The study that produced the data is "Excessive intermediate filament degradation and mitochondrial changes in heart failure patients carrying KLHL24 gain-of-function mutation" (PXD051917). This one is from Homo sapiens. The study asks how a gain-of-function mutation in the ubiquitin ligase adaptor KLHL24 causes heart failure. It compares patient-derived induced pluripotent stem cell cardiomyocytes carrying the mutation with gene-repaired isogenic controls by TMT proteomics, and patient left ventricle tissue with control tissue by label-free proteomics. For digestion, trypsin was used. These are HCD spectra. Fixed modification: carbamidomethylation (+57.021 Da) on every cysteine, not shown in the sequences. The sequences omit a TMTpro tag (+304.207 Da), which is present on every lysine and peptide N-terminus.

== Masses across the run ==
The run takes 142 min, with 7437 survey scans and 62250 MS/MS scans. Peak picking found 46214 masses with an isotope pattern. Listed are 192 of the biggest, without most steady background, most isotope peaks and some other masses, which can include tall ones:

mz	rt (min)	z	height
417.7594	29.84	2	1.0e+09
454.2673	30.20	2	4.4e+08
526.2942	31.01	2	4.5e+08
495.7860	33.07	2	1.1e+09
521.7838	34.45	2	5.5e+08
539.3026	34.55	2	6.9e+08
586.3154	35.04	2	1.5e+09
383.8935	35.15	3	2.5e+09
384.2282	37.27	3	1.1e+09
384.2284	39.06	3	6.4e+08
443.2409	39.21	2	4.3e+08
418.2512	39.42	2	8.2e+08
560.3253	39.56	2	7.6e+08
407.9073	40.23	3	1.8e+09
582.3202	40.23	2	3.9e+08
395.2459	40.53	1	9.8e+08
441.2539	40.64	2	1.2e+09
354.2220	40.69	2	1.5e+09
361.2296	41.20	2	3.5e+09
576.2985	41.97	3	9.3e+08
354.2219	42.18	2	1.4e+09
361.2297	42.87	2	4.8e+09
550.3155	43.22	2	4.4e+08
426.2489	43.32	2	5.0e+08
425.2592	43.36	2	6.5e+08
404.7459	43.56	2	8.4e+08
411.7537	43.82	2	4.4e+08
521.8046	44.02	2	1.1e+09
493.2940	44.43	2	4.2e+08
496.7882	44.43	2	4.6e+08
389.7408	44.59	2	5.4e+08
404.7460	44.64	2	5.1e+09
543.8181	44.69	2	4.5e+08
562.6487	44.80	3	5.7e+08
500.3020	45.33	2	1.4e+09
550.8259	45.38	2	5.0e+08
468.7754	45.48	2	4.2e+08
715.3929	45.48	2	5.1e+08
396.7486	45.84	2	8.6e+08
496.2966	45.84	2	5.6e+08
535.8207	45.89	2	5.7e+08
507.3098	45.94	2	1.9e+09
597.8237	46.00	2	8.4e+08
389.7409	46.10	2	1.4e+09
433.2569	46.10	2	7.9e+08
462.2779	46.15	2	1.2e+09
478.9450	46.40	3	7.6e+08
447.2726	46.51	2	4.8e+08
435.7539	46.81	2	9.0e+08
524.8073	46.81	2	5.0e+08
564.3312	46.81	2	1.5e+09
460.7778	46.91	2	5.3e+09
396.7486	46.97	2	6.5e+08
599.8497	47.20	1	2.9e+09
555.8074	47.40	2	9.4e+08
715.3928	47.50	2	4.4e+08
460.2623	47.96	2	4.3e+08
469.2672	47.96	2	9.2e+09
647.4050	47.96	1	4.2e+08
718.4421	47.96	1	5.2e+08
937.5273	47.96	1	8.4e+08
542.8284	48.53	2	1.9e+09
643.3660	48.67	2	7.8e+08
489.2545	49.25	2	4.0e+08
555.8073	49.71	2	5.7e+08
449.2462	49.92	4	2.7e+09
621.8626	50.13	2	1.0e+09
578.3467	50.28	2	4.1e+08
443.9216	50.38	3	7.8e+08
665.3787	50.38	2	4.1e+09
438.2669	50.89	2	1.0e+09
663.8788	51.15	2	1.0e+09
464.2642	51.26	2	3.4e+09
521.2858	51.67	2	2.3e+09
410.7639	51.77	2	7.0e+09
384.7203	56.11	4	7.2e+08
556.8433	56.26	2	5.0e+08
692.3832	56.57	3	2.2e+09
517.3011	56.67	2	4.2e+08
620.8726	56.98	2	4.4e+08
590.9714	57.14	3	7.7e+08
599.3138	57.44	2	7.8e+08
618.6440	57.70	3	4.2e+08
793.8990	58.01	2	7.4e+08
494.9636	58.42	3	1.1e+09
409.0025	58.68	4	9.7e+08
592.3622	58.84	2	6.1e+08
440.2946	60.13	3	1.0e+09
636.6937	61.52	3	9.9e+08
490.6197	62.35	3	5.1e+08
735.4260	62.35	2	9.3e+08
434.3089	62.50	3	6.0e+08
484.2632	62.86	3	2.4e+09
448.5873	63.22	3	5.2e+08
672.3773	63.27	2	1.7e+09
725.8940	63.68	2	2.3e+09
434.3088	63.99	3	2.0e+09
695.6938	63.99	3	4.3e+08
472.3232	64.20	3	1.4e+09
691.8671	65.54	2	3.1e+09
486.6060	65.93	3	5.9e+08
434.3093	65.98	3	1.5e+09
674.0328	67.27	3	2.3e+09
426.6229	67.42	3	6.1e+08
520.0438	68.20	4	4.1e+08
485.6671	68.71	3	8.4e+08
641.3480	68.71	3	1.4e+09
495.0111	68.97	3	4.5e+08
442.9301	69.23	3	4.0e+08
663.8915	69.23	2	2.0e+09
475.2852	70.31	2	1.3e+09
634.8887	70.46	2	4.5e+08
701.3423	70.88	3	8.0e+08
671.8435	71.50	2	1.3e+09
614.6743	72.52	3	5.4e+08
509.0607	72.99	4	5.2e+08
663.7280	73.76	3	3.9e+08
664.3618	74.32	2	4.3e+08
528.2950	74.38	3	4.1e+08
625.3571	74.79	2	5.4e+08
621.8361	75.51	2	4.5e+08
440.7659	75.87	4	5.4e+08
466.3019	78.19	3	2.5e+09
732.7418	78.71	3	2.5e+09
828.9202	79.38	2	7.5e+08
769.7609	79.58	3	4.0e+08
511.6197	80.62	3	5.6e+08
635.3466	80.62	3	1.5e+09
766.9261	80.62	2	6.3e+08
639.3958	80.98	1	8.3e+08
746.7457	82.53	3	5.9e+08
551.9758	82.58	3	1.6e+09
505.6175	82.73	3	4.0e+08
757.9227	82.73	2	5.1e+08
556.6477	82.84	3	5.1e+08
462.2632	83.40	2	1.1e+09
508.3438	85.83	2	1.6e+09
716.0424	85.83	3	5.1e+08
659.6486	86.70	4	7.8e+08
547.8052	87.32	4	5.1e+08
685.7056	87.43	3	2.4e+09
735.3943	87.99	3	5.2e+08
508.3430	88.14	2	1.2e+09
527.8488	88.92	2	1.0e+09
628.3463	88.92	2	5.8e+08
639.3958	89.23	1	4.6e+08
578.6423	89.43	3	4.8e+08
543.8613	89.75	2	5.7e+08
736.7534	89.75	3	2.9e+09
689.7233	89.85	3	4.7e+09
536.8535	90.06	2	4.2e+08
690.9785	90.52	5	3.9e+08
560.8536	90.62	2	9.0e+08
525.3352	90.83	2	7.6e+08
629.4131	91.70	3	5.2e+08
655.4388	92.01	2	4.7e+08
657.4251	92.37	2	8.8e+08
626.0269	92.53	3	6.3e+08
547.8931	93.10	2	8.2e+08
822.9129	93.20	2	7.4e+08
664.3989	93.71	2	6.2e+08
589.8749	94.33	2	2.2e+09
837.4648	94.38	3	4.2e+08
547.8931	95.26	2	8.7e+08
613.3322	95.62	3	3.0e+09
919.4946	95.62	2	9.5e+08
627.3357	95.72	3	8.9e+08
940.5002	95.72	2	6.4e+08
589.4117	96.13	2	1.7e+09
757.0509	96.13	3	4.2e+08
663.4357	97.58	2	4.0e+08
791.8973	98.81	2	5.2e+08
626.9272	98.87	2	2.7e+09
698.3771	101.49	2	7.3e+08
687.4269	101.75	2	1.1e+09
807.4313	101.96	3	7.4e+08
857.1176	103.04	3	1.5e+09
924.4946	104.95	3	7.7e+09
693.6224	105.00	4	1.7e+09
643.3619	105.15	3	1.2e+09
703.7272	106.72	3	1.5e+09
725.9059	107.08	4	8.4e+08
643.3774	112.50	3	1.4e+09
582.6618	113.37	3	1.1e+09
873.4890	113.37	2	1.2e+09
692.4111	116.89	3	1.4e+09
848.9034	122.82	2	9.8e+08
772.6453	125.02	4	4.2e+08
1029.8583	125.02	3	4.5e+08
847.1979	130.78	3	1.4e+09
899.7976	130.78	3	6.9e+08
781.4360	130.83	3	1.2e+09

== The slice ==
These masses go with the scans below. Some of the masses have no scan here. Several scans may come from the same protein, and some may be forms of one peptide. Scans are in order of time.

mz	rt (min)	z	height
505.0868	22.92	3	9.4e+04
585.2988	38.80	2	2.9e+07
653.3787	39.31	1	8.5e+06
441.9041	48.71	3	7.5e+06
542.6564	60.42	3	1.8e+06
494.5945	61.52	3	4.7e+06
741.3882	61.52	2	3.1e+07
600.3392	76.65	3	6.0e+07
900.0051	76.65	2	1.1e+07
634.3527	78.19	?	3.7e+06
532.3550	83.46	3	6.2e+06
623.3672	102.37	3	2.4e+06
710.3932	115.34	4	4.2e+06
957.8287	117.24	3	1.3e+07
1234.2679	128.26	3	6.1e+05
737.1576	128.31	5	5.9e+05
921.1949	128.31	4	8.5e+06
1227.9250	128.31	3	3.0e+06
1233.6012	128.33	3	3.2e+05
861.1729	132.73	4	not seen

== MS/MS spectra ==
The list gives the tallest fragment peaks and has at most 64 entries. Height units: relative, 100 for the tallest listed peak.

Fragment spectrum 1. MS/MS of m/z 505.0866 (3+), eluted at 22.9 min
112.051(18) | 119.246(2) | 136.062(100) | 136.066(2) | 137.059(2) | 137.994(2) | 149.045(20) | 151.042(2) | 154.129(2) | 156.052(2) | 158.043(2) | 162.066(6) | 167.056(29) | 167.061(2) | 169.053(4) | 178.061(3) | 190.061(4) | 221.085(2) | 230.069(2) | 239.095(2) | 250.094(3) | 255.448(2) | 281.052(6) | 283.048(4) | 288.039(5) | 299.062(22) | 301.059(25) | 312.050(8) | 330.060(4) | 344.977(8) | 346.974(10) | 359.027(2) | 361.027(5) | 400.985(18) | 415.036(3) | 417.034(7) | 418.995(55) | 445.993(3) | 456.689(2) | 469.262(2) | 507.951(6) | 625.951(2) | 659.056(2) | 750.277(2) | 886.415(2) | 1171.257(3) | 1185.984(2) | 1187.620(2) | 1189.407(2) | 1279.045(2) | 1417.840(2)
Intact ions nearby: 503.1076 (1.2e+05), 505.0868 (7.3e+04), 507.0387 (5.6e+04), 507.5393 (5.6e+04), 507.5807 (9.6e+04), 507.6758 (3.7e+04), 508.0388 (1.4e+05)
Ion assignments: -
Ranking: not identified

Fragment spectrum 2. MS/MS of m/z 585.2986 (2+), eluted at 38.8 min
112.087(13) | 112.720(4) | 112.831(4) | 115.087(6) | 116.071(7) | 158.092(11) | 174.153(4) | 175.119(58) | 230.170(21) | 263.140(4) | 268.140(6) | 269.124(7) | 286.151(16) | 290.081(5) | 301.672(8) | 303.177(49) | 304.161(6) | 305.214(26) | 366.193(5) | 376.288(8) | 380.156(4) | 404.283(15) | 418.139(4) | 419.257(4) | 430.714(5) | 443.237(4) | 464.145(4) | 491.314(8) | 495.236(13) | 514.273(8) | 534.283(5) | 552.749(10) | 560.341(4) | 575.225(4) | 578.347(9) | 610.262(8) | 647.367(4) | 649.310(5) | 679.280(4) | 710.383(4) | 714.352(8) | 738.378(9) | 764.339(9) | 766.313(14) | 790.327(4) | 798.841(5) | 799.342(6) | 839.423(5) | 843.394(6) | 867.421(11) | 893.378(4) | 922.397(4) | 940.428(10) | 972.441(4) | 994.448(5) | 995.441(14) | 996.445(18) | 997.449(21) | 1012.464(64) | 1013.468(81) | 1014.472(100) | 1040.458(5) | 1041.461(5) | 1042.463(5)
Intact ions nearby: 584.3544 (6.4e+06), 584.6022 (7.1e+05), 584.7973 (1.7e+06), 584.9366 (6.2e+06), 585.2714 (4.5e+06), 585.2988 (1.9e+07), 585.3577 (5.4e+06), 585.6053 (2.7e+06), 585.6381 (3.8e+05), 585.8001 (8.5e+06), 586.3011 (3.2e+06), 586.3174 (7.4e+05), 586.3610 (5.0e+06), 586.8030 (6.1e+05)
Ion assignments: 175.119 is y1, 303.177 is y2, 305.214 is whole tag, 286.151 is y2-NH3, 404.283 is b1, 766.313 is y6, 112.087 is imm R-NH3, 158.092 is y1-NH3, 867.421 is b5, 578.347 is b3, 738.378 is b4, 376.288 is a1, 491.314 is b2, 839.423 is a5, 464.145 is int SSCE, 560.341 is b3-H2O, 679.280 is y5, 418.139 is int CEQ, 710.383 is a4, 575.225 is y4-NH3
Ranking:
#1 VSSCEQR, confident, 99%
From: Palladin (PALLD, Q8WX93)

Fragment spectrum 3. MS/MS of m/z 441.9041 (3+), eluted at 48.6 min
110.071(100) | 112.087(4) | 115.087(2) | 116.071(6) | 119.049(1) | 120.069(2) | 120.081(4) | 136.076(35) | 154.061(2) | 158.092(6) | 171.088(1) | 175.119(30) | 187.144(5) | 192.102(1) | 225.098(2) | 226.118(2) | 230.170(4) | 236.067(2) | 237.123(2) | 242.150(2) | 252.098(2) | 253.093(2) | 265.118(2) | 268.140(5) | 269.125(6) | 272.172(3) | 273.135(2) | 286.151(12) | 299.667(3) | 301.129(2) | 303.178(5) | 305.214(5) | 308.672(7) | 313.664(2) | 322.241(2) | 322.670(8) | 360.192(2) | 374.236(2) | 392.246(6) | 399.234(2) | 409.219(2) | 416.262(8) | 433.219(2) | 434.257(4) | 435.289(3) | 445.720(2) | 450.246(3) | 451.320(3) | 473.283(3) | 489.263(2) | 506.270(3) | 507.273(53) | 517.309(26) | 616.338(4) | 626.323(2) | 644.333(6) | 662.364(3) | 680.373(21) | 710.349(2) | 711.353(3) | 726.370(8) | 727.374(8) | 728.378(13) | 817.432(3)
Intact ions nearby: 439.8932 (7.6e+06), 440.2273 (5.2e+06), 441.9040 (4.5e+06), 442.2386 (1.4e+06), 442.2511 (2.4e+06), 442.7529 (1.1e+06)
Ion assignments: 110.071 is imm H, 507.273 is b2, 136.076 is imm Y, 175.119 is y1, 517.309 is y4, 680.373 is y5, 286.151 is y2-NH3, 322.670 is b3++, 416.262 is y3, 644.333 is b3, 158.092 is y1-NH3, 392.246 is b1, 303.178 is y2, 305.214 is whole tag, 112.087 is imm R-NH3, 616.338 is a3, 817.432 is y6, 662.364 is y5-H2O, 225.098 is int DH-CO, 253.093 is int DH, 265.118 is int YT, 242.150 is int IQ, 301.129 is int HY, 273.135 is int HY-CO, 445.720 is b5-H2O++, 489.263 is b2-H2O, 409.219 is y6++, 237.123 is int YT-CO, 313.664 is b3-H2O++, 626.323 is b3-H2O, 399.234 is y3-NH3
Ranking:
#1 SDHYTIQR, confident, 99%
From: Palladin (PALLD, Q8WX93)

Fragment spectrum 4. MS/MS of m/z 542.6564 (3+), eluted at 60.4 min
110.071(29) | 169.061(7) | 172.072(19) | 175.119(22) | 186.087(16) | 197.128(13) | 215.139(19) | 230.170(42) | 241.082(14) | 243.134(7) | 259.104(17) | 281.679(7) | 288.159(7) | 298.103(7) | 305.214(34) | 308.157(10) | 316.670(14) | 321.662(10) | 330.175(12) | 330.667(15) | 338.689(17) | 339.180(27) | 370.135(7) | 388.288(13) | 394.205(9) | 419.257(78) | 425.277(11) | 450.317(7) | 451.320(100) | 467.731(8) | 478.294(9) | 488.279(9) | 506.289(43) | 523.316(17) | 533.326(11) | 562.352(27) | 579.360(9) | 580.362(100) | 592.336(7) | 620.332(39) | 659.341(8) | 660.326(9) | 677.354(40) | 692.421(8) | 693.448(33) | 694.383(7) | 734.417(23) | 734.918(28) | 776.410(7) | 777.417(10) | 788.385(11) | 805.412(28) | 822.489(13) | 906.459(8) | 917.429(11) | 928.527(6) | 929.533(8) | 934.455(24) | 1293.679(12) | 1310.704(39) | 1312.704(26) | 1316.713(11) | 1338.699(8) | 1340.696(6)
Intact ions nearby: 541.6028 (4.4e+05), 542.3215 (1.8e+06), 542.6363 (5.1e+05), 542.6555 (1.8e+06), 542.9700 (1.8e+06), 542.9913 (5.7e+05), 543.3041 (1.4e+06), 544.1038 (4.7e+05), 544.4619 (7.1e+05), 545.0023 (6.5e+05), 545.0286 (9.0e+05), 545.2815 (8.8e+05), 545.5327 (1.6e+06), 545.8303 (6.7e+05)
Ion assignments: -
Ranking: unassigned
A peptide near this m/z would explain some peaks: NSNGQELEK/3 at m/z 542.97, with 451.320 is y1, 506.289 is b2, 580.362 is y2, 620.332 is b3, 677.354 is b4, 693.448 is y3, 805.412 is b5, 822.489 is y4, 934.455 is b6

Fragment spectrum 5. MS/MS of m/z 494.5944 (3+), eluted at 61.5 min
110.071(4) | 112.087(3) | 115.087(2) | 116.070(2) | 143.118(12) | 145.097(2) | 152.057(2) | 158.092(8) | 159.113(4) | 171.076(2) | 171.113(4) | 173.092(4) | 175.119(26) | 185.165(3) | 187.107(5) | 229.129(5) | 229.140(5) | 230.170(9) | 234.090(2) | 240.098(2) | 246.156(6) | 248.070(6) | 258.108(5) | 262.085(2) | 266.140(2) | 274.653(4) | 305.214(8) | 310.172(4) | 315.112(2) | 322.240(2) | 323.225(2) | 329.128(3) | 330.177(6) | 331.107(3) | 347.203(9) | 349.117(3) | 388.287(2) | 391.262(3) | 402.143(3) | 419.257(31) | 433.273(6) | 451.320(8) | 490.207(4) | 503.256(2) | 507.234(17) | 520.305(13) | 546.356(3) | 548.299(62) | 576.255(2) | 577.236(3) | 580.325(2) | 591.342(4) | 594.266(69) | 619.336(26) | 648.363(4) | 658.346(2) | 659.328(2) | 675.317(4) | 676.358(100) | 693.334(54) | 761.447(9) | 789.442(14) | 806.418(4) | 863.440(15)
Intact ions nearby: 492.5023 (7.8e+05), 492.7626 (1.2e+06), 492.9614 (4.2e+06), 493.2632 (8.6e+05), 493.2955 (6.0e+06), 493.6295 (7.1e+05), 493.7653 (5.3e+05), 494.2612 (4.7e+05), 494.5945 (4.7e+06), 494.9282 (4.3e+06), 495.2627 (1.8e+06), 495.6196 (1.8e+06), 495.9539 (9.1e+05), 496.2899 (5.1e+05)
Ion assignments: 676.358 is b4, 594.266 is y5, 548.299 is b2, 693.334 is y6, 419.257 is b1, 619.336 is b3, 175.119 is y1, 507.234 is y4, 863.440 is y8, 789.442 is b5, 520.305 is a2, 143.118 is int GI-CO, 761.447 is a5, 347.203 is y3, 158.092 is y1-NH3, 305.214 is whole tag, 330.177 is y3-NH3, 248.070 is int SC, 246.156 is y2, 258.108 is int EAG, 187.107 is int VS, 229.129 is y2-NH3, 591.342 is a3, 806.418 is y7, 648.363 is a4, 173.092 is int TA, 675.317 is y6-H2O, 171.113 is int GI, 159.113 is int VS-CO, 490.207 is y4-NH3, 391.262 is a1, 112.087 is imm R-NH3, 349.117 is int SCT, 577.236 is y5-NH3, 331.107 is int SCT-H2O, 576.255 is y5-H2O, 240.098 is int EAG-H2O, 658.346 is b4-H2O, 659.328 is b4-NH3, 145.097 is int TA-CO, 234.090 is int CT-CO, 262.085 is int CT
Ranking:
#1 NEAGIVSCTAR, confident, 99%
From: Palladin (PALLD, Q8WX93) (or a close relative)

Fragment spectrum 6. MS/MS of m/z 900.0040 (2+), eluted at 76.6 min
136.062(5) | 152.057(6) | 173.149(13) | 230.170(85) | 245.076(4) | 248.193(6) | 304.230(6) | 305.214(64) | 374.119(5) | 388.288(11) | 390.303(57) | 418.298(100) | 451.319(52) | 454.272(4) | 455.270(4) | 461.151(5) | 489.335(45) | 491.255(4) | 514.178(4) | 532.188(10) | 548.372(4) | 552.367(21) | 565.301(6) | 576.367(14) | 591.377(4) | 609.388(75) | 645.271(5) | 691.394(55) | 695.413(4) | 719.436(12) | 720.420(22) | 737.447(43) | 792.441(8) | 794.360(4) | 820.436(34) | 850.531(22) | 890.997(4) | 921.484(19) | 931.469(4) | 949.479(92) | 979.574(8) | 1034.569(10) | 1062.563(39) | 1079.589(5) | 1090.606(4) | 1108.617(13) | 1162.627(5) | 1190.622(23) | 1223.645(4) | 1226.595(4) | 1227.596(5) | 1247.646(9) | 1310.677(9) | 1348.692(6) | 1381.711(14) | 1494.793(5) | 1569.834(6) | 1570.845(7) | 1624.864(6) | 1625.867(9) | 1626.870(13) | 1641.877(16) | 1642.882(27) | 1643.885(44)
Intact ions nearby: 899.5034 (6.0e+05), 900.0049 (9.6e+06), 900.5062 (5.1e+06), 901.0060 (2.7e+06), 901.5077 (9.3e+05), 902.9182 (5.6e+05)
Ion assignments: 418.298 is b1, 949.479 is b6, 609.388 is y3, 305.214 is whole tag, 390.303 is a1, 691.394 is b4, 451.319 is y1, 489.335 is b2, 737.447 is y4, 1062.563 is b7, 820.436 is b5, 1190.622 is b8, 850.531 is y5, 720.420 is y4-NH3, 552.367 is y2, 921.484 is a6, 576.367 is b3, 1381.711 is y10, 1108.617 is y7, 719.436 is y4-H2O, 1034.569 is a7, 1247.646 is b9, 1310.677 is y9, 979.574 is y6, 792.441 is a5, 1348.692 is b10, 1162.627 is a8, 461.151 is int SDEE, 374.119 is int DEE, 1090.606 is y7-H2O, 548.372 is a3, 890.997 is prec-H2O++, 591.377 is y3-H2O, 1223.645 is y8, 245.076 is int DE, 931.469 is b6-H2O
Ranking:
#1 IASDEEIQGTK, confident, 99%
From: Palladin (PALLD, Q8WX93)

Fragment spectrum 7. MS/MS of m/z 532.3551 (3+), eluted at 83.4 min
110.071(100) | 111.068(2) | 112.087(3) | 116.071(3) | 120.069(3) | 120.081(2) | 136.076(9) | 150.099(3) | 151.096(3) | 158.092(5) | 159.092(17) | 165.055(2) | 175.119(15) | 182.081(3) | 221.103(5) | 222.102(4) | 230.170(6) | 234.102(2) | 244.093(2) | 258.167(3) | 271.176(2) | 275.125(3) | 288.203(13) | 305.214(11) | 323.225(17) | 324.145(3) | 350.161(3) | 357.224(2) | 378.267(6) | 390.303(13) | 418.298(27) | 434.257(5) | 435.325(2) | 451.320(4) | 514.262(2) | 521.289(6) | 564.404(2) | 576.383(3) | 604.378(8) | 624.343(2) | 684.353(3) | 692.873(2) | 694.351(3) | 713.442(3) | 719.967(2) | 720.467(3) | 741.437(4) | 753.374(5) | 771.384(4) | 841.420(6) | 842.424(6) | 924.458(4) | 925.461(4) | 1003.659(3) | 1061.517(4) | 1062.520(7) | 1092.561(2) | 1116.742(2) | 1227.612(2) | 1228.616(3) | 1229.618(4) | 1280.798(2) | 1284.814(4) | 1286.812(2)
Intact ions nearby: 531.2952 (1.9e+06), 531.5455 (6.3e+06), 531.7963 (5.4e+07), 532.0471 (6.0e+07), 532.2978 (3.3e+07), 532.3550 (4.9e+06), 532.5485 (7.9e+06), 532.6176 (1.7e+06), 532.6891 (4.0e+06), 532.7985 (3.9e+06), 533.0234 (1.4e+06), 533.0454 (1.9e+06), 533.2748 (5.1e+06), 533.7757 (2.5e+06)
Ion assignments: -
Ranking: not identified

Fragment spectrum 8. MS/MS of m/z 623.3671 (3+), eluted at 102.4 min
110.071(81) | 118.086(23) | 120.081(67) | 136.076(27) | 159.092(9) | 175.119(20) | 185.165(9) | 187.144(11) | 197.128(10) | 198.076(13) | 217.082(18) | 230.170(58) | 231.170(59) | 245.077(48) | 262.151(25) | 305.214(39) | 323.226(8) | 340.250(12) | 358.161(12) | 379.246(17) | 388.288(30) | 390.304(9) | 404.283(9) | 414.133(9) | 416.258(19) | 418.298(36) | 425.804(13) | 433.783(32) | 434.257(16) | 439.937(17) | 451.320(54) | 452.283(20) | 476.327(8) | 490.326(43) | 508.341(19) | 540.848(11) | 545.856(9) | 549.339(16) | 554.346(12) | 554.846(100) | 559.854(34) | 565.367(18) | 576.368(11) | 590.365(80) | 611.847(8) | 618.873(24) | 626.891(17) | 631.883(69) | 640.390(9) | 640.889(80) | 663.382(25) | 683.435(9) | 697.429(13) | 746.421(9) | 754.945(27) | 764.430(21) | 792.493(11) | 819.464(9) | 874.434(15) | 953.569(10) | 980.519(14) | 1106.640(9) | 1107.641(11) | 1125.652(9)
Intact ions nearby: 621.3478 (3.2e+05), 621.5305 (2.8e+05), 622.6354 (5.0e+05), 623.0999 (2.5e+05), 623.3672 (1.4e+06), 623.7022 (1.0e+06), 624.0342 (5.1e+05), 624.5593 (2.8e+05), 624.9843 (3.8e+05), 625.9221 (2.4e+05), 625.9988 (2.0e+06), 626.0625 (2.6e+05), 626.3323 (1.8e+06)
Ion assignments: 554.846 is b4++, 640.889 is b6++, 590.365 is b5++, 631.883 is b6-H2O++, 231.170 is y2, 490.326 is b3++, 305.214 is whole tag, 433.783 is b2++, 754.945 is b8++, 118.086 is y1, 434.257 is b1, 697.429 is b7++, 358.161 is int IN[+0.9840]E, 819.464 is b9++
Ranking:
#1 EKLEATIN[+0.9840]ELV, confident, 99%
From: Thioredoxin (TXN, P10599)

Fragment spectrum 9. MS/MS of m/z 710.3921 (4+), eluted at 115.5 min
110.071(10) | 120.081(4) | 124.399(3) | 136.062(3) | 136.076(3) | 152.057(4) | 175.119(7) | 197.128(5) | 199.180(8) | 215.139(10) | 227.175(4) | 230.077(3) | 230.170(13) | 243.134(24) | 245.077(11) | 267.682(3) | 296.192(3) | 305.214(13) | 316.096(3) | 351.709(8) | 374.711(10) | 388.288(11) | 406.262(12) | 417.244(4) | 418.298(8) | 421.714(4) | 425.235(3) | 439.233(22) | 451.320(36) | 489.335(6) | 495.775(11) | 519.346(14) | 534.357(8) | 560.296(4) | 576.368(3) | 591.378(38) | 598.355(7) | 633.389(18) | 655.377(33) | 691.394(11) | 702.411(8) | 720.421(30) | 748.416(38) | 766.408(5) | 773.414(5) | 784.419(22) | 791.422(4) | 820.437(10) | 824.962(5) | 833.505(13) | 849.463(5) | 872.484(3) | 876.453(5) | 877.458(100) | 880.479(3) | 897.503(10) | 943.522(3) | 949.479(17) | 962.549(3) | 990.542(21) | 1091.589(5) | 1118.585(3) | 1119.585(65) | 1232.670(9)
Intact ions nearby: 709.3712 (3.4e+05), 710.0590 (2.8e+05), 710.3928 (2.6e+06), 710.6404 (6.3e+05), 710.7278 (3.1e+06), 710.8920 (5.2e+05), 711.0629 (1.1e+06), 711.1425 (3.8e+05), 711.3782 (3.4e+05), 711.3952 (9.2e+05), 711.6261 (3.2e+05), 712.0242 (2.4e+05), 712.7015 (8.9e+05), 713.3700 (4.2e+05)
Against scan 6, this peptide measures about 1039.55 Da heavier. Shared peaks include that scan's b1, b2, b3, b4, b5 and b6.
Ion assignments: 949.479 is b6, 305.214 is whole tag, 691.394 is b4, 820.437 is b5, 418.298 is b1, 175.119 is y1, 489.335 is b2, 824.962 is y12++, 773.414 is y6, 417.244 is y3, 943.522 is y8, 576.368 is b3, 880.479 is y13-NH3++, 872.484 is y7
Ranking:
#1 IASDEEIQGTKDAVIQDLER, probable, 90%
From: Palladin (PALLD, Q8WX93)
Probably co-isolated: TLNDELEIIEGM[+15.9949]K/3 at m/z 710.39, with 451.320 is y1, 519.346 is b2, 598.355 is y2, 633.389 is b3, 655.377 is y3, 748.416 is b4, 784.419 is y4, 877.458 is b5, 897.503 is y5, 990.542 is b6, 1119.585 is b7, 1232.670 is b8

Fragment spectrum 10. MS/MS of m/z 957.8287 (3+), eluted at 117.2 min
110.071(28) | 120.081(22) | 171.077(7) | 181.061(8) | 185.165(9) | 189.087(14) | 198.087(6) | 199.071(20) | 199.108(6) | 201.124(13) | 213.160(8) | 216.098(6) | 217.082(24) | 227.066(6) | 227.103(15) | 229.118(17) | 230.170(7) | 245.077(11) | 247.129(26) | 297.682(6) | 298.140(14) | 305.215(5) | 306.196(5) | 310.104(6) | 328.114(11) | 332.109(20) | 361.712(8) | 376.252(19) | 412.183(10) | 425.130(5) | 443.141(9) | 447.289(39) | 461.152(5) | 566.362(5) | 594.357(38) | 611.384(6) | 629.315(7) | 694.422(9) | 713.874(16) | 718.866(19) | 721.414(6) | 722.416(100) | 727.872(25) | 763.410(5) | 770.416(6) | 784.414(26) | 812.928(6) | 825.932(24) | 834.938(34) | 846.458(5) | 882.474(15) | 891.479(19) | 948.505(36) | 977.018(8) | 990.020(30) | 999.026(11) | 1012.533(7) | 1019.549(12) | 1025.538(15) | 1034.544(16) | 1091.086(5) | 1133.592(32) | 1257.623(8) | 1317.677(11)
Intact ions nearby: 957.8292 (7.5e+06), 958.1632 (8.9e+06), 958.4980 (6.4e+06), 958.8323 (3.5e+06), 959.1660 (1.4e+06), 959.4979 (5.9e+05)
Ion assignments: 722.416 is b4, 447.289 is b2, 594.357 is b3, 948.505 is b6, 834.938 is b13++, 1133.592 is b8, 990.020 is b16-H2O++, 110.071 is imm H, 247.129 is y2, 784.414 is b12++, 727.872 is b11++, 217.082 is int ES, 825.932 is b13-H2O++, 120.081 is imm F, 199.071 is int ES-H2O, 332.109 is int SED, 718.866 is b11-H2O++, 376.252 is b1, 891.479 is b14++, 229.118 is y2-H2O, 1034.544 is b17++, 882.474 is b14-H2O++, 1025.538 is b17-H2O++, 227.103 is int PE, 189.087 is int ES-CO, 298.140 is int PEA, 1019.549 is b7, 1317.677 is b10, 245.077 is int ED, 999.026 is b16++, 412.183 is int PEAN, 185.165 is int LV-CO, 694.422 is a4, 213.160 is int LV, 227.066 is int ED-H2O, 199.108 is int PE-CO, 216.098 is int NT, 198.087 is int NT-H2O, 305.215 is whole tag, 461.152 is int ESED, 566.362 is a3, 1091.086 is b18++
Ranking:
#1 AAFQPEANPSHLTLNTALVESEDL, confident, 99%
From: Palladin (PALLD, Q8WX93)

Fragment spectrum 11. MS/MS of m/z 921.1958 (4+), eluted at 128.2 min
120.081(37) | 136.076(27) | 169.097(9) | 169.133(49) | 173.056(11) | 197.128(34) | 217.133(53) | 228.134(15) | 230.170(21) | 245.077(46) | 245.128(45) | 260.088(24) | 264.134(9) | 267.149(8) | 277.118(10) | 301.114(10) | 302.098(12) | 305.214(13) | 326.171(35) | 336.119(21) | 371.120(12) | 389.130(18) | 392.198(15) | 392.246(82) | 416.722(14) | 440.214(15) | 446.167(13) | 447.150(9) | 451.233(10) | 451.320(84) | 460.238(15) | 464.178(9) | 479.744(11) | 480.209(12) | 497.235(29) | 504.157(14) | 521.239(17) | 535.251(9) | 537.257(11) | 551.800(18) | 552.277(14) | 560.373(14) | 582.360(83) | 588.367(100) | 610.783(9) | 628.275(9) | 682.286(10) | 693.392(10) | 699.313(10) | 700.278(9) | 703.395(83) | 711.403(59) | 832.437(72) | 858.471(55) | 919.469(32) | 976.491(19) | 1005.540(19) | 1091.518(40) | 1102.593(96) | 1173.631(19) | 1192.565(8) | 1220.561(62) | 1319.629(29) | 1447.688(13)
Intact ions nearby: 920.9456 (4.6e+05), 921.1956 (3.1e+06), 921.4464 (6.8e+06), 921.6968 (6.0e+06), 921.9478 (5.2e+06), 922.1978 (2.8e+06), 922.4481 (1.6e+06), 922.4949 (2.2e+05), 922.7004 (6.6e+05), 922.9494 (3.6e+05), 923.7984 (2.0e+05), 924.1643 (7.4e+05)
Ion assignments: 588.367 is b3, 1102.593 is y6, 451.320 is y1, 703.395 is b4, 582.360 is y2, 392.246 is b1, 832.437 is b5, 1220.561 is b9, 711.403 is y3, 858.471 is y4, 217.133 is int PF-CO, 169.133 is int PV-CO, 245.077 is int DE, 245.128 is int PF, 1091.518 is b8, 120.081 is imm F, 326.171 is int PVE, 197.128 is int PV, 919.469 is b6, 1319.629 is b10, 497.235 is int PVENG, 136.076 is imm Y, 260.088 is int SGD, 336.119 is int YGD, 976.491 is b7, 1173.631 is y7, 1005.540 is y5, 551.800 is y6++, 389.130 is int DESG, 521.239 is int PFFE, 440.214 is int PVEN, 228.134 is int VQ, 392.198 is int PFF, 560.373 is a3, 305.214 is whole tag, 1447.688 is b11, 302.098 is int GDE, 173.056 is int GD, 301.114 is int ENG, 693.392 is y3-H2O, 277.118 is int FE, 464.178 is int QYGD, 169.097 is int AP, 628.275 is int PVENGM, 1192.565 is a9
Ranking:
#1 SPVDESGDEVQYGDVPVENGMAPFFEMK, confident, 99%
From: Palladin (PALLD, Q8WX93)

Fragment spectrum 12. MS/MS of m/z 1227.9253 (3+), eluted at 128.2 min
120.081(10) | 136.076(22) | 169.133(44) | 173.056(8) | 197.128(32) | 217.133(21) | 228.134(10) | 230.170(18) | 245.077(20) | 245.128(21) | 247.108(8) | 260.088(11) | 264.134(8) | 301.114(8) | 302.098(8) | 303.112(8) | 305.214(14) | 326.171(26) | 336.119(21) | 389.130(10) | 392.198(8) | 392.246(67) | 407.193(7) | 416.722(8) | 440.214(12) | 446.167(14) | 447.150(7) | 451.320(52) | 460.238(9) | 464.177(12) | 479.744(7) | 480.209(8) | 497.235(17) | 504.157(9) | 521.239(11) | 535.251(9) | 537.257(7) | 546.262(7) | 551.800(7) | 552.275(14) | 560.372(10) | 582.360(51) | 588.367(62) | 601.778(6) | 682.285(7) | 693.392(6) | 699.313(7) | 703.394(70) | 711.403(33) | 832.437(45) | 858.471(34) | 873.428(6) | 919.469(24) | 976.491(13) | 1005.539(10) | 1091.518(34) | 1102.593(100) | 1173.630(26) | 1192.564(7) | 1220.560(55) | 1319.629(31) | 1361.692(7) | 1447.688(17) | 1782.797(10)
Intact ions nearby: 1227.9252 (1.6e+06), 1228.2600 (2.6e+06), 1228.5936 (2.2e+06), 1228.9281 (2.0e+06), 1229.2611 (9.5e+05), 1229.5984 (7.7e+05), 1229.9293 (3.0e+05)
The same neutral mass as scan 11, in a different charge state and at about the same time. Shared peaks include scan 11's y1, y2, y3, y4, y5, y6, y6++ and y7.
Ion assignments: 1102.593 is y6, 703.394 is b4, 392.246 is b1, 588.367 is b3, 1220.560 is b9, 451.320 is y1, 582.360 is y2, 832.437 is b5, 169.133 is int PV-CO, 858.471 is y4, 1091.518 is b8, 711.403 is y3, 197.128 is int PV, 1319.629 is b10, 326.171 is int PVE, 1173.630 is y7, 919.469 is b6, 136.076 is imm Y, 336.119 is int YGD, 217.133 is int PF-CO, 245.128 is int PF, 245.077 is int DE, 497.235 is int PVENG, 1447.688 is b11, 305.214 is whole tag, 976.491 is b7, 440.214 is int PVEN, 464.177 is int QYGD, 521.239 is int PFFE, 260.088 is int SGD, 389.130 is int DESG, 1782.797 is b14, 228.134 is int VQ, 120.081 is imm F, 1005.539 is y5, 560.372 is a3, 302.098 is int GDE, 392.198 is int PFF, 303.112 is int NGM, 301.114 is int ENG, 173.056 is int GD, 1192.564 is a9, 1361.692 is y9, 551.800 is y6++, 693.392 is y3-H2O
Ranking:
#1 SPVDESGDEVQYGDVPVENGMAPFFEMK, confident, 99%
From: Palladin (PALLD, Q8WX93)

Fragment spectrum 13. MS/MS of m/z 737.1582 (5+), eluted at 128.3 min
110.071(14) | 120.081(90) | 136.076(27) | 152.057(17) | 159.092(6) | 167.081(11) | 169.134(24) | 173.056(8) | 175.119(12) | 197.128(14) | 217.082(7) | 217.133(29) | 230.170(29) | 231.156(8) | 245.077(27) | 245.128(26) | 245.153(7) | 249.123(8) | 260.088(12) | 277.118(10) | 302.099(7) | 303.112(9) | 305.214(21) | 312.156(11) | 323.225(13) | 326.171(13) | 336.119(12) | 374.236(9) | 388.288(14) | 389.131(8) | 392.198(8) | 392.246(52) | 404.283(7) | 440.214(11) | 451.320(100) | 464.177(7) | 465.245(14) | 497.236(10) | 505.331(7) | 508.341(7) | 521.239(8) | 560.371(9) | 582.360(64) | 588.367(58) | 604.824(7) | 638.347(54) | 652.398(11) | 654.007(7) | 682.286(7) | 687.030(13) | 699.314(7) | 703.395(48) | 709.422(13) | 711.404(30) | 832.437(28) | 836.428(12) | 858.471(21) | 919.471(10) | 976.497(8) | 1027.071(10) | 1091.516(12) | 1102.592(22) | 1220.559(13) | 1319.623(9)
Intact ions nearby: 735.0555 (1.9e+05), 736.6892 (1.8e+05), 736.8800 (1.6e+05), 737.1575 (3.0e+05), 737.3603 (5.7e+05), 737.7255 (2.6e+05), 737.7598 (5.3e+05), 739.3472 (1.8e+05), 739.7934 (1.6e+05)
The same neutral mass as scan 11, in a different charge state and at about the same time. Shared peaks include scan 11's b8, b9, b10, y1, y2, y3, y4 and y6.
Ion assignments: 451.320 is y1, 120.081 is imm F, 582.360 is y2, 588.367 is b3, 392.246 is b1, 703.395 is b4, 711.404 is y3, 217.133 is int PF-CO, 832.437 is b5, 136.076 is imm Y, 245.077 is int DE, 245.128 is int PF, 169.134 is int PV-CO, 1102.592 is y6, 858.471 is y4, 305.214 is whole tag, 197.128 is int PV, 326.171 is int PVE, 1220.559 is b9, 336.119 is int YGD, 1091.516 is b8, 260.088 is int SGD, 312.156 is int PVD, 440.214 is int PVEN, 277.118 is int FE, 497.236 is int PVENG, 919.471 is b6, 1319.623 is b10, 560.371 is a3, 303.112 is int NGM, 521.239 is int PFFE, 392.198 is int PFF, 976.497 is b7, 389.131 is int DESG, 249.123 is int FE-CO, 173.056 is int GD, 217.082 is int ES, 302.099 is int GDE, 464.177 is int QYGD
Ranking:
#1 SPVDESGDEVQYGDVPVENGMAPFFEMK, confident, 99%
From: Palladin (PALLD, Q8WX93)

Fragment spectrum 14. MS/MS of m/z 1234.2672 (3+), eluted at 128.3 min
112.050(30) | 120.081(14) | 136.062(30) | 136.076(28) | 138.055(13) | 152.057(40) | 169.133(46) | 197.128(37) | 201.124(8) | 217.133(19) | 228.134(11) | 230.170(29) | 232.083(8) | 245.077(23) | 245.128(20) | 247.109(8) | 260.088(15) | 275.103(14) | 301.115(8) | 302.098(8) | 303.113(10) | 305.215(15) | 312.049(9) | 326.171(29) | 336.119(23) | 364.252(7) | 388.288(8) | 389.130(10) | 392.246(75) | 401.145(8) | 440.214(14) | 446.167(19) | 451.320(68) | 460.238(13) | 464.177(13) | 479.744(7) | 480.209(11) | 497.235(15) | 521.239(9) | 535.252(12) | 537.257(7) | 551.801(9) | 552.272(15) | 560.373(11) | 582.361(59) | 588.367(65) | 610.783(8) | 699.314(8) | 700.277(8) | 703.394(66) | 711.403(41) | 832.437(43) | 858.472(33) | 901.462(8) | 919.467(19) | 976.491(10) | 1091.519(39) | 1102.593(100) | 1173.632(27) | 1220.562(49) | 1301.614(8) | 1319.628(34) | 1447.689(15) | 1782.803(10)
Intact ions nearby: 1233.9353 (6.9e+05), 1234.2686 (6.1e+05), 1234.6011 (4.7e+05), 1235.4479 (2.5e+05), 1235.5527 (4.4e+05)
Ion assignments: 1102.593 is y6, 392.246 is b1, 451.320 is y1, 703.394 is b4, 588.367 is b3, 582.361 is y2, 1220.562 is b9, 169.133 is int PV-CO, 832.437 is b5, 711.403 is y3, 1091.519 is b8, 197.128 is int PV, 1319.628 is b10, 858.472 is y4, 326.171 is int PVE, 136.076 is imm Y, 1173.632 is y7, 336.119 is int YGD, 245.077 is int DE, 245.128 is int PF, 919.467 is b6, 217.133 is int PF-CO, 497.235 is int PVENG, 305.215 is whole tag, 1447.689 is b11, 260.088 is int SGD, 440.214 is int PVEN, 120.081 is imm F, 464.177 is int QYGD, 560.373 is a3, 228.134 is int VQ, 1782.803 is b14, 976.491 is b7, 389.130 is int DESG, 521.239 is int PFFE, 551.801 is y6++, 301.115 is int ENG, 901.462 is b6-H2O, 1301.614 is b10-H2O, 302.098 is int GDE, 364.252 is a1
Ranking:
#1 SPVDESGDEVQYGDVPVENGM[+15.9949]APFFEMK at M+3, possible, 60%
#2 SPVDESGDEVQYGDVP[+15.9949]VENGMAPFFEMK at M+3, unlikely, 20%
#3 SPVDESGDEVQYGDVPVEN[+0.9840]GM[+15.9949]APFFEMK at M+2, unlikely, 10%
From: Palladin (PALLD, Q8WX93)

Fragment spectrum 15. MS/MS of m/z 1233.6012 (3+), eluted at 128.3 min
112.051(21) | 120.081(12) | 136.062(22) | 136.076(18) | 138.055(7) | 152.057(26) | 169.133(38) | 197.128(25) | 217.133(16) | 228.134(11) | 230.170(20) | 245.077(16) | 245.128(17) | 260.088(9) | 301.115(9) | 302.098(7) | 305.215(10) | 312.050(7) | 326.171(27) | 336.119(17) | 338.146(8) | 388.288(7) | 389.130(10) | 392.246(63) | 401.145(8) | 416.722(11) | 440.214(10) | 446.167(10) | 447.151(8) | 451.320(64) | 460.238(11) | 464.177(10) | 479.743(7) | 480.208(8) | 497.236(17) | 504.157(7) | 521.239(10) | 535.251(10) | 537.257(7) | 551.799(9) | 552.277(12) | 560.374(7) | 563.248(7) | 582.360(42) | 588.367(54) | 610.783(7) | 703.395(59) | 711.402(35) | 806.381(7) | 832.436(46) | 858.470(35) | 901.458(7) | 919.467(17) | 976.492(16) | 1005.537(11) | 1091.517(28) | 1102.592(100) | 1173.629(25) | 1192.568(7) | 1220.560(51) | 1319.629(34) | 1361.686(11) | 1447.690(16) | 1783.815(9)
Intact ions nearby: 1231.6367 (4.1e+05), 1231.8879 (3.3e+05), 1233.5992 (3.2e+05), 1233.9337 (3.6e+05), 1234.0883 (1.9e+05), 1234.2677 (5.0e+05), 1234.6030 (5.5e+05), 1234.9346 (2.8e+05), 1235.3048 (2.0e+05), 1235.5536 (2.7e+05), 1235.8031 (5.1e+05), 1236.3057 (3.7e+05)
Ion assignments: 1102.592 is y6, 451.320 is y1, 392.246 is b1, 703.395 is b4, 588.367 is b3, 1220.560 is b9, 832.436 is b5, 582.360 is y2, 169.133 is int PV-CO, 711.402 is y3, 858.470 is y4, 1319.629 is b10, 1091.517 is b8, 197.128 is int PV, 1173.629 is y7, 136.076 is imm Y, 919.467 is b6, 245.128 is int PF, 336.119 is int YGD, 245.077 is int DE, 976.492 is b7, 217.133 is int PF-CO, 1447.690 is b11, 120.081 is imm F, 1361.686 is y9, 228.134 is int VQ, 1005.537 is y5, 305.215 is whole tag, 521.239 is int PFFE, 389.130 is int DESG, 464.177 is int QYGD, 260.088 is int SGD, 551.799 is y6++, 301.115 is int ENG, 1192.568 is a9, 302.098 is int GDE, 560.374 is a3, 901.458 is b6-H2O
Ranking:
#1 SPVDESGDEVQYGDVP[+15.9949]VENGMAPFFEMK at M+1, likely, 70%
#2 SPVDESGDEVQYGDVPVENGM[+15.9949]APFFEMK at M+1, unlikely, 15%
From: Palladin (PALLD, Q8WX93)

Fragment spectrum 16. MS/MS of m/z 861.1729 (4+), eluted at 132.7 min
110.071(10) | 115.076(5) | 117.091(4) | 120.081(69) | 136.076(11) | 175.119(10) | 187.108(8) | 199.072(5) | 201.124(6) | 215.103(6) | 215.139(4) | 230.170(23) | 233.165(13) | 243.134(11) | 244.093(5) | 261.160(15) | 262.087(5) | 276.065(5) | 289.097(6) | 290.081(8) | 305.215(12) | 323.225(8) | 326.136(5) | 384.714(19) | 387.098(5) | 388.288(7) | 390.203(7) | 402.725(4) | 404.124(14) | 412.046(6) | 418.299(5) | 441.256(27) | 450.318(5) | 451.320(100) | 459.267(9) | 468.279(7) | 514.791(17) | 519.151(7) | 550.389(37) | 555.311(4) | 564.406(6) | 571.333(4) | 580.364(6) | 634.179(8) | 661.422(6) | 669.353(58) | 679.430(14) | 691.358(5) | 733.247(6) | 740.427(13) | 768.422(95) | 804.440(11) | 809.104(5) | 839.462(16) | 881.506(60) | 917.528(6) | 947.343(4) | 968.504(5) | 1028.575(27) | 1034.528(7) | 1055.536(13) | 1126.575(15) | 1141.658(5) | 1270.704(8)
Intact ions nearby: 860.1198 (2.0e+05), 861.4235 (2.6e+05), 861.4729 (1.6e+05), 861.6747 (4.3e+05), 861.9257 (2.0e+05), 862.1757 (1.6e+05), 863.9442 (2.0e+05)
Ion assignments: 451.320 is y1, 768.422 is b4, 120.081 is imm F, 881.506 is b5, 669.353 is b3, 550.389 is y2, 1028.575 is b6, 839.462 is y4, 261.160 is int IF, 1126.575 is y7, 679.430 is y3, 404.124 is int DCQ, 1055.536 is y6, 740.427 is a4, 233.165 is int IF-CO, 305.215 is whole tag, 136.076 is imm Y, 243.134 is int LE, 187.108 is int VD-CO, 1270.704 is b8, 290.081 is int EC, 390.203 is int FLE, 519.151 is int DDCQ, 468.279 is b1, 215.103 is int VD, 661.422 is y3-H2O, 289.097 is int CQ, 968.504 is y5, 244.093 is int QD, 262.087 is int EC-CO, 276.065 is int DC, 1141.658 is b7, 215.139 is int LE-CO, 555.311 is b2
Ranking:
#1 YSNVIFLEVDVDDCQDVASECEVK, confident, 99%
From: Thioredoxin (TXN, P10599)

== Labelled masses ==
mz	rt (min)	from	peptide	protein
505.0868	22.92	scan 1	unknown	-
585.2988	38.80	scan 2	VSSCEQR	PALLD
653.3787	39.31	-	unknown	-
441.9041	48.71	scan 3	SDHYTIQR	PALLD
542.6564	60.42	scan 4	unknown	-
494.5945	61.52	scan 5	NEAGIVSCTAR	PALLD (or a close relative)
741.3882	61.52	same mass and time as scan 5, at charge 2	NEAGIVSCTAR	PALLD (or a close relative)
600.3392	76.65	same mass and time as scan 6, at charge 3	IASDEEIQGTK	PALLD
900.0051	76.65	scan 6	IASDEEIQGTK	PALLD
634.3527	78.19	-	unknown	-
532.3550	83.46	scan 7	unknown	-
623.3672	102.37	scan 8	EKLEATIN[+0.9840]ELV	TXN
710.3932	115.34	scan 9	IASDEEIQGTKDAVIQDLER	PALLD
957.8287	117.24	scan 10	AAFQPEANPSHLTLNTALVESEDL	PALLD
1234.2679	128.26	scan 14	SPVDESGDEVQYGDVPVENGM[+15.9949]APFFEMK at M+3 (modification uncertain)	PALLD
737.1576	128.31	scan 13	SPVDESGDEVQYGDVPVENGMAPFFEMK	PALLD
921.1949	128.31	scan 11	SPVDESGDEVQYGDVPVENGMAPFFEMK	PALLD
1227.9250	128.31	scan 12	SPVDESGDEVQYGDVPVENGMAPFFEMK	PALLD
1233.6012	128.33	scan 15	SPVDESGDEVQYGDVP[+15.9949]VENGMAPFFEMK at M+1 (site uncertain)	PALLD
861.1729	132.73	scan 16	YSNVIFLEVDVDDCQDVASECEVK	TXN

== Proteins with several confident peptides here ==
- Scans 2, 3, 5, 6, 9, 10, 11, 12, 13, 14 and 15: 7 peptides of Palladin (PALLD, Q8WX93). These scans cover residues 891-910, 961-967, 979-1006, 1045-1052, 1312-1322 and 1360-1383 of its 1383 residues. 1 of the peptides could also come from a close relative.
- Scans 8 and 16: 2 peptides of Thioredoxin (TXN, P10599). These scans cover residues 49-72 and 95-105 of its 105 residues.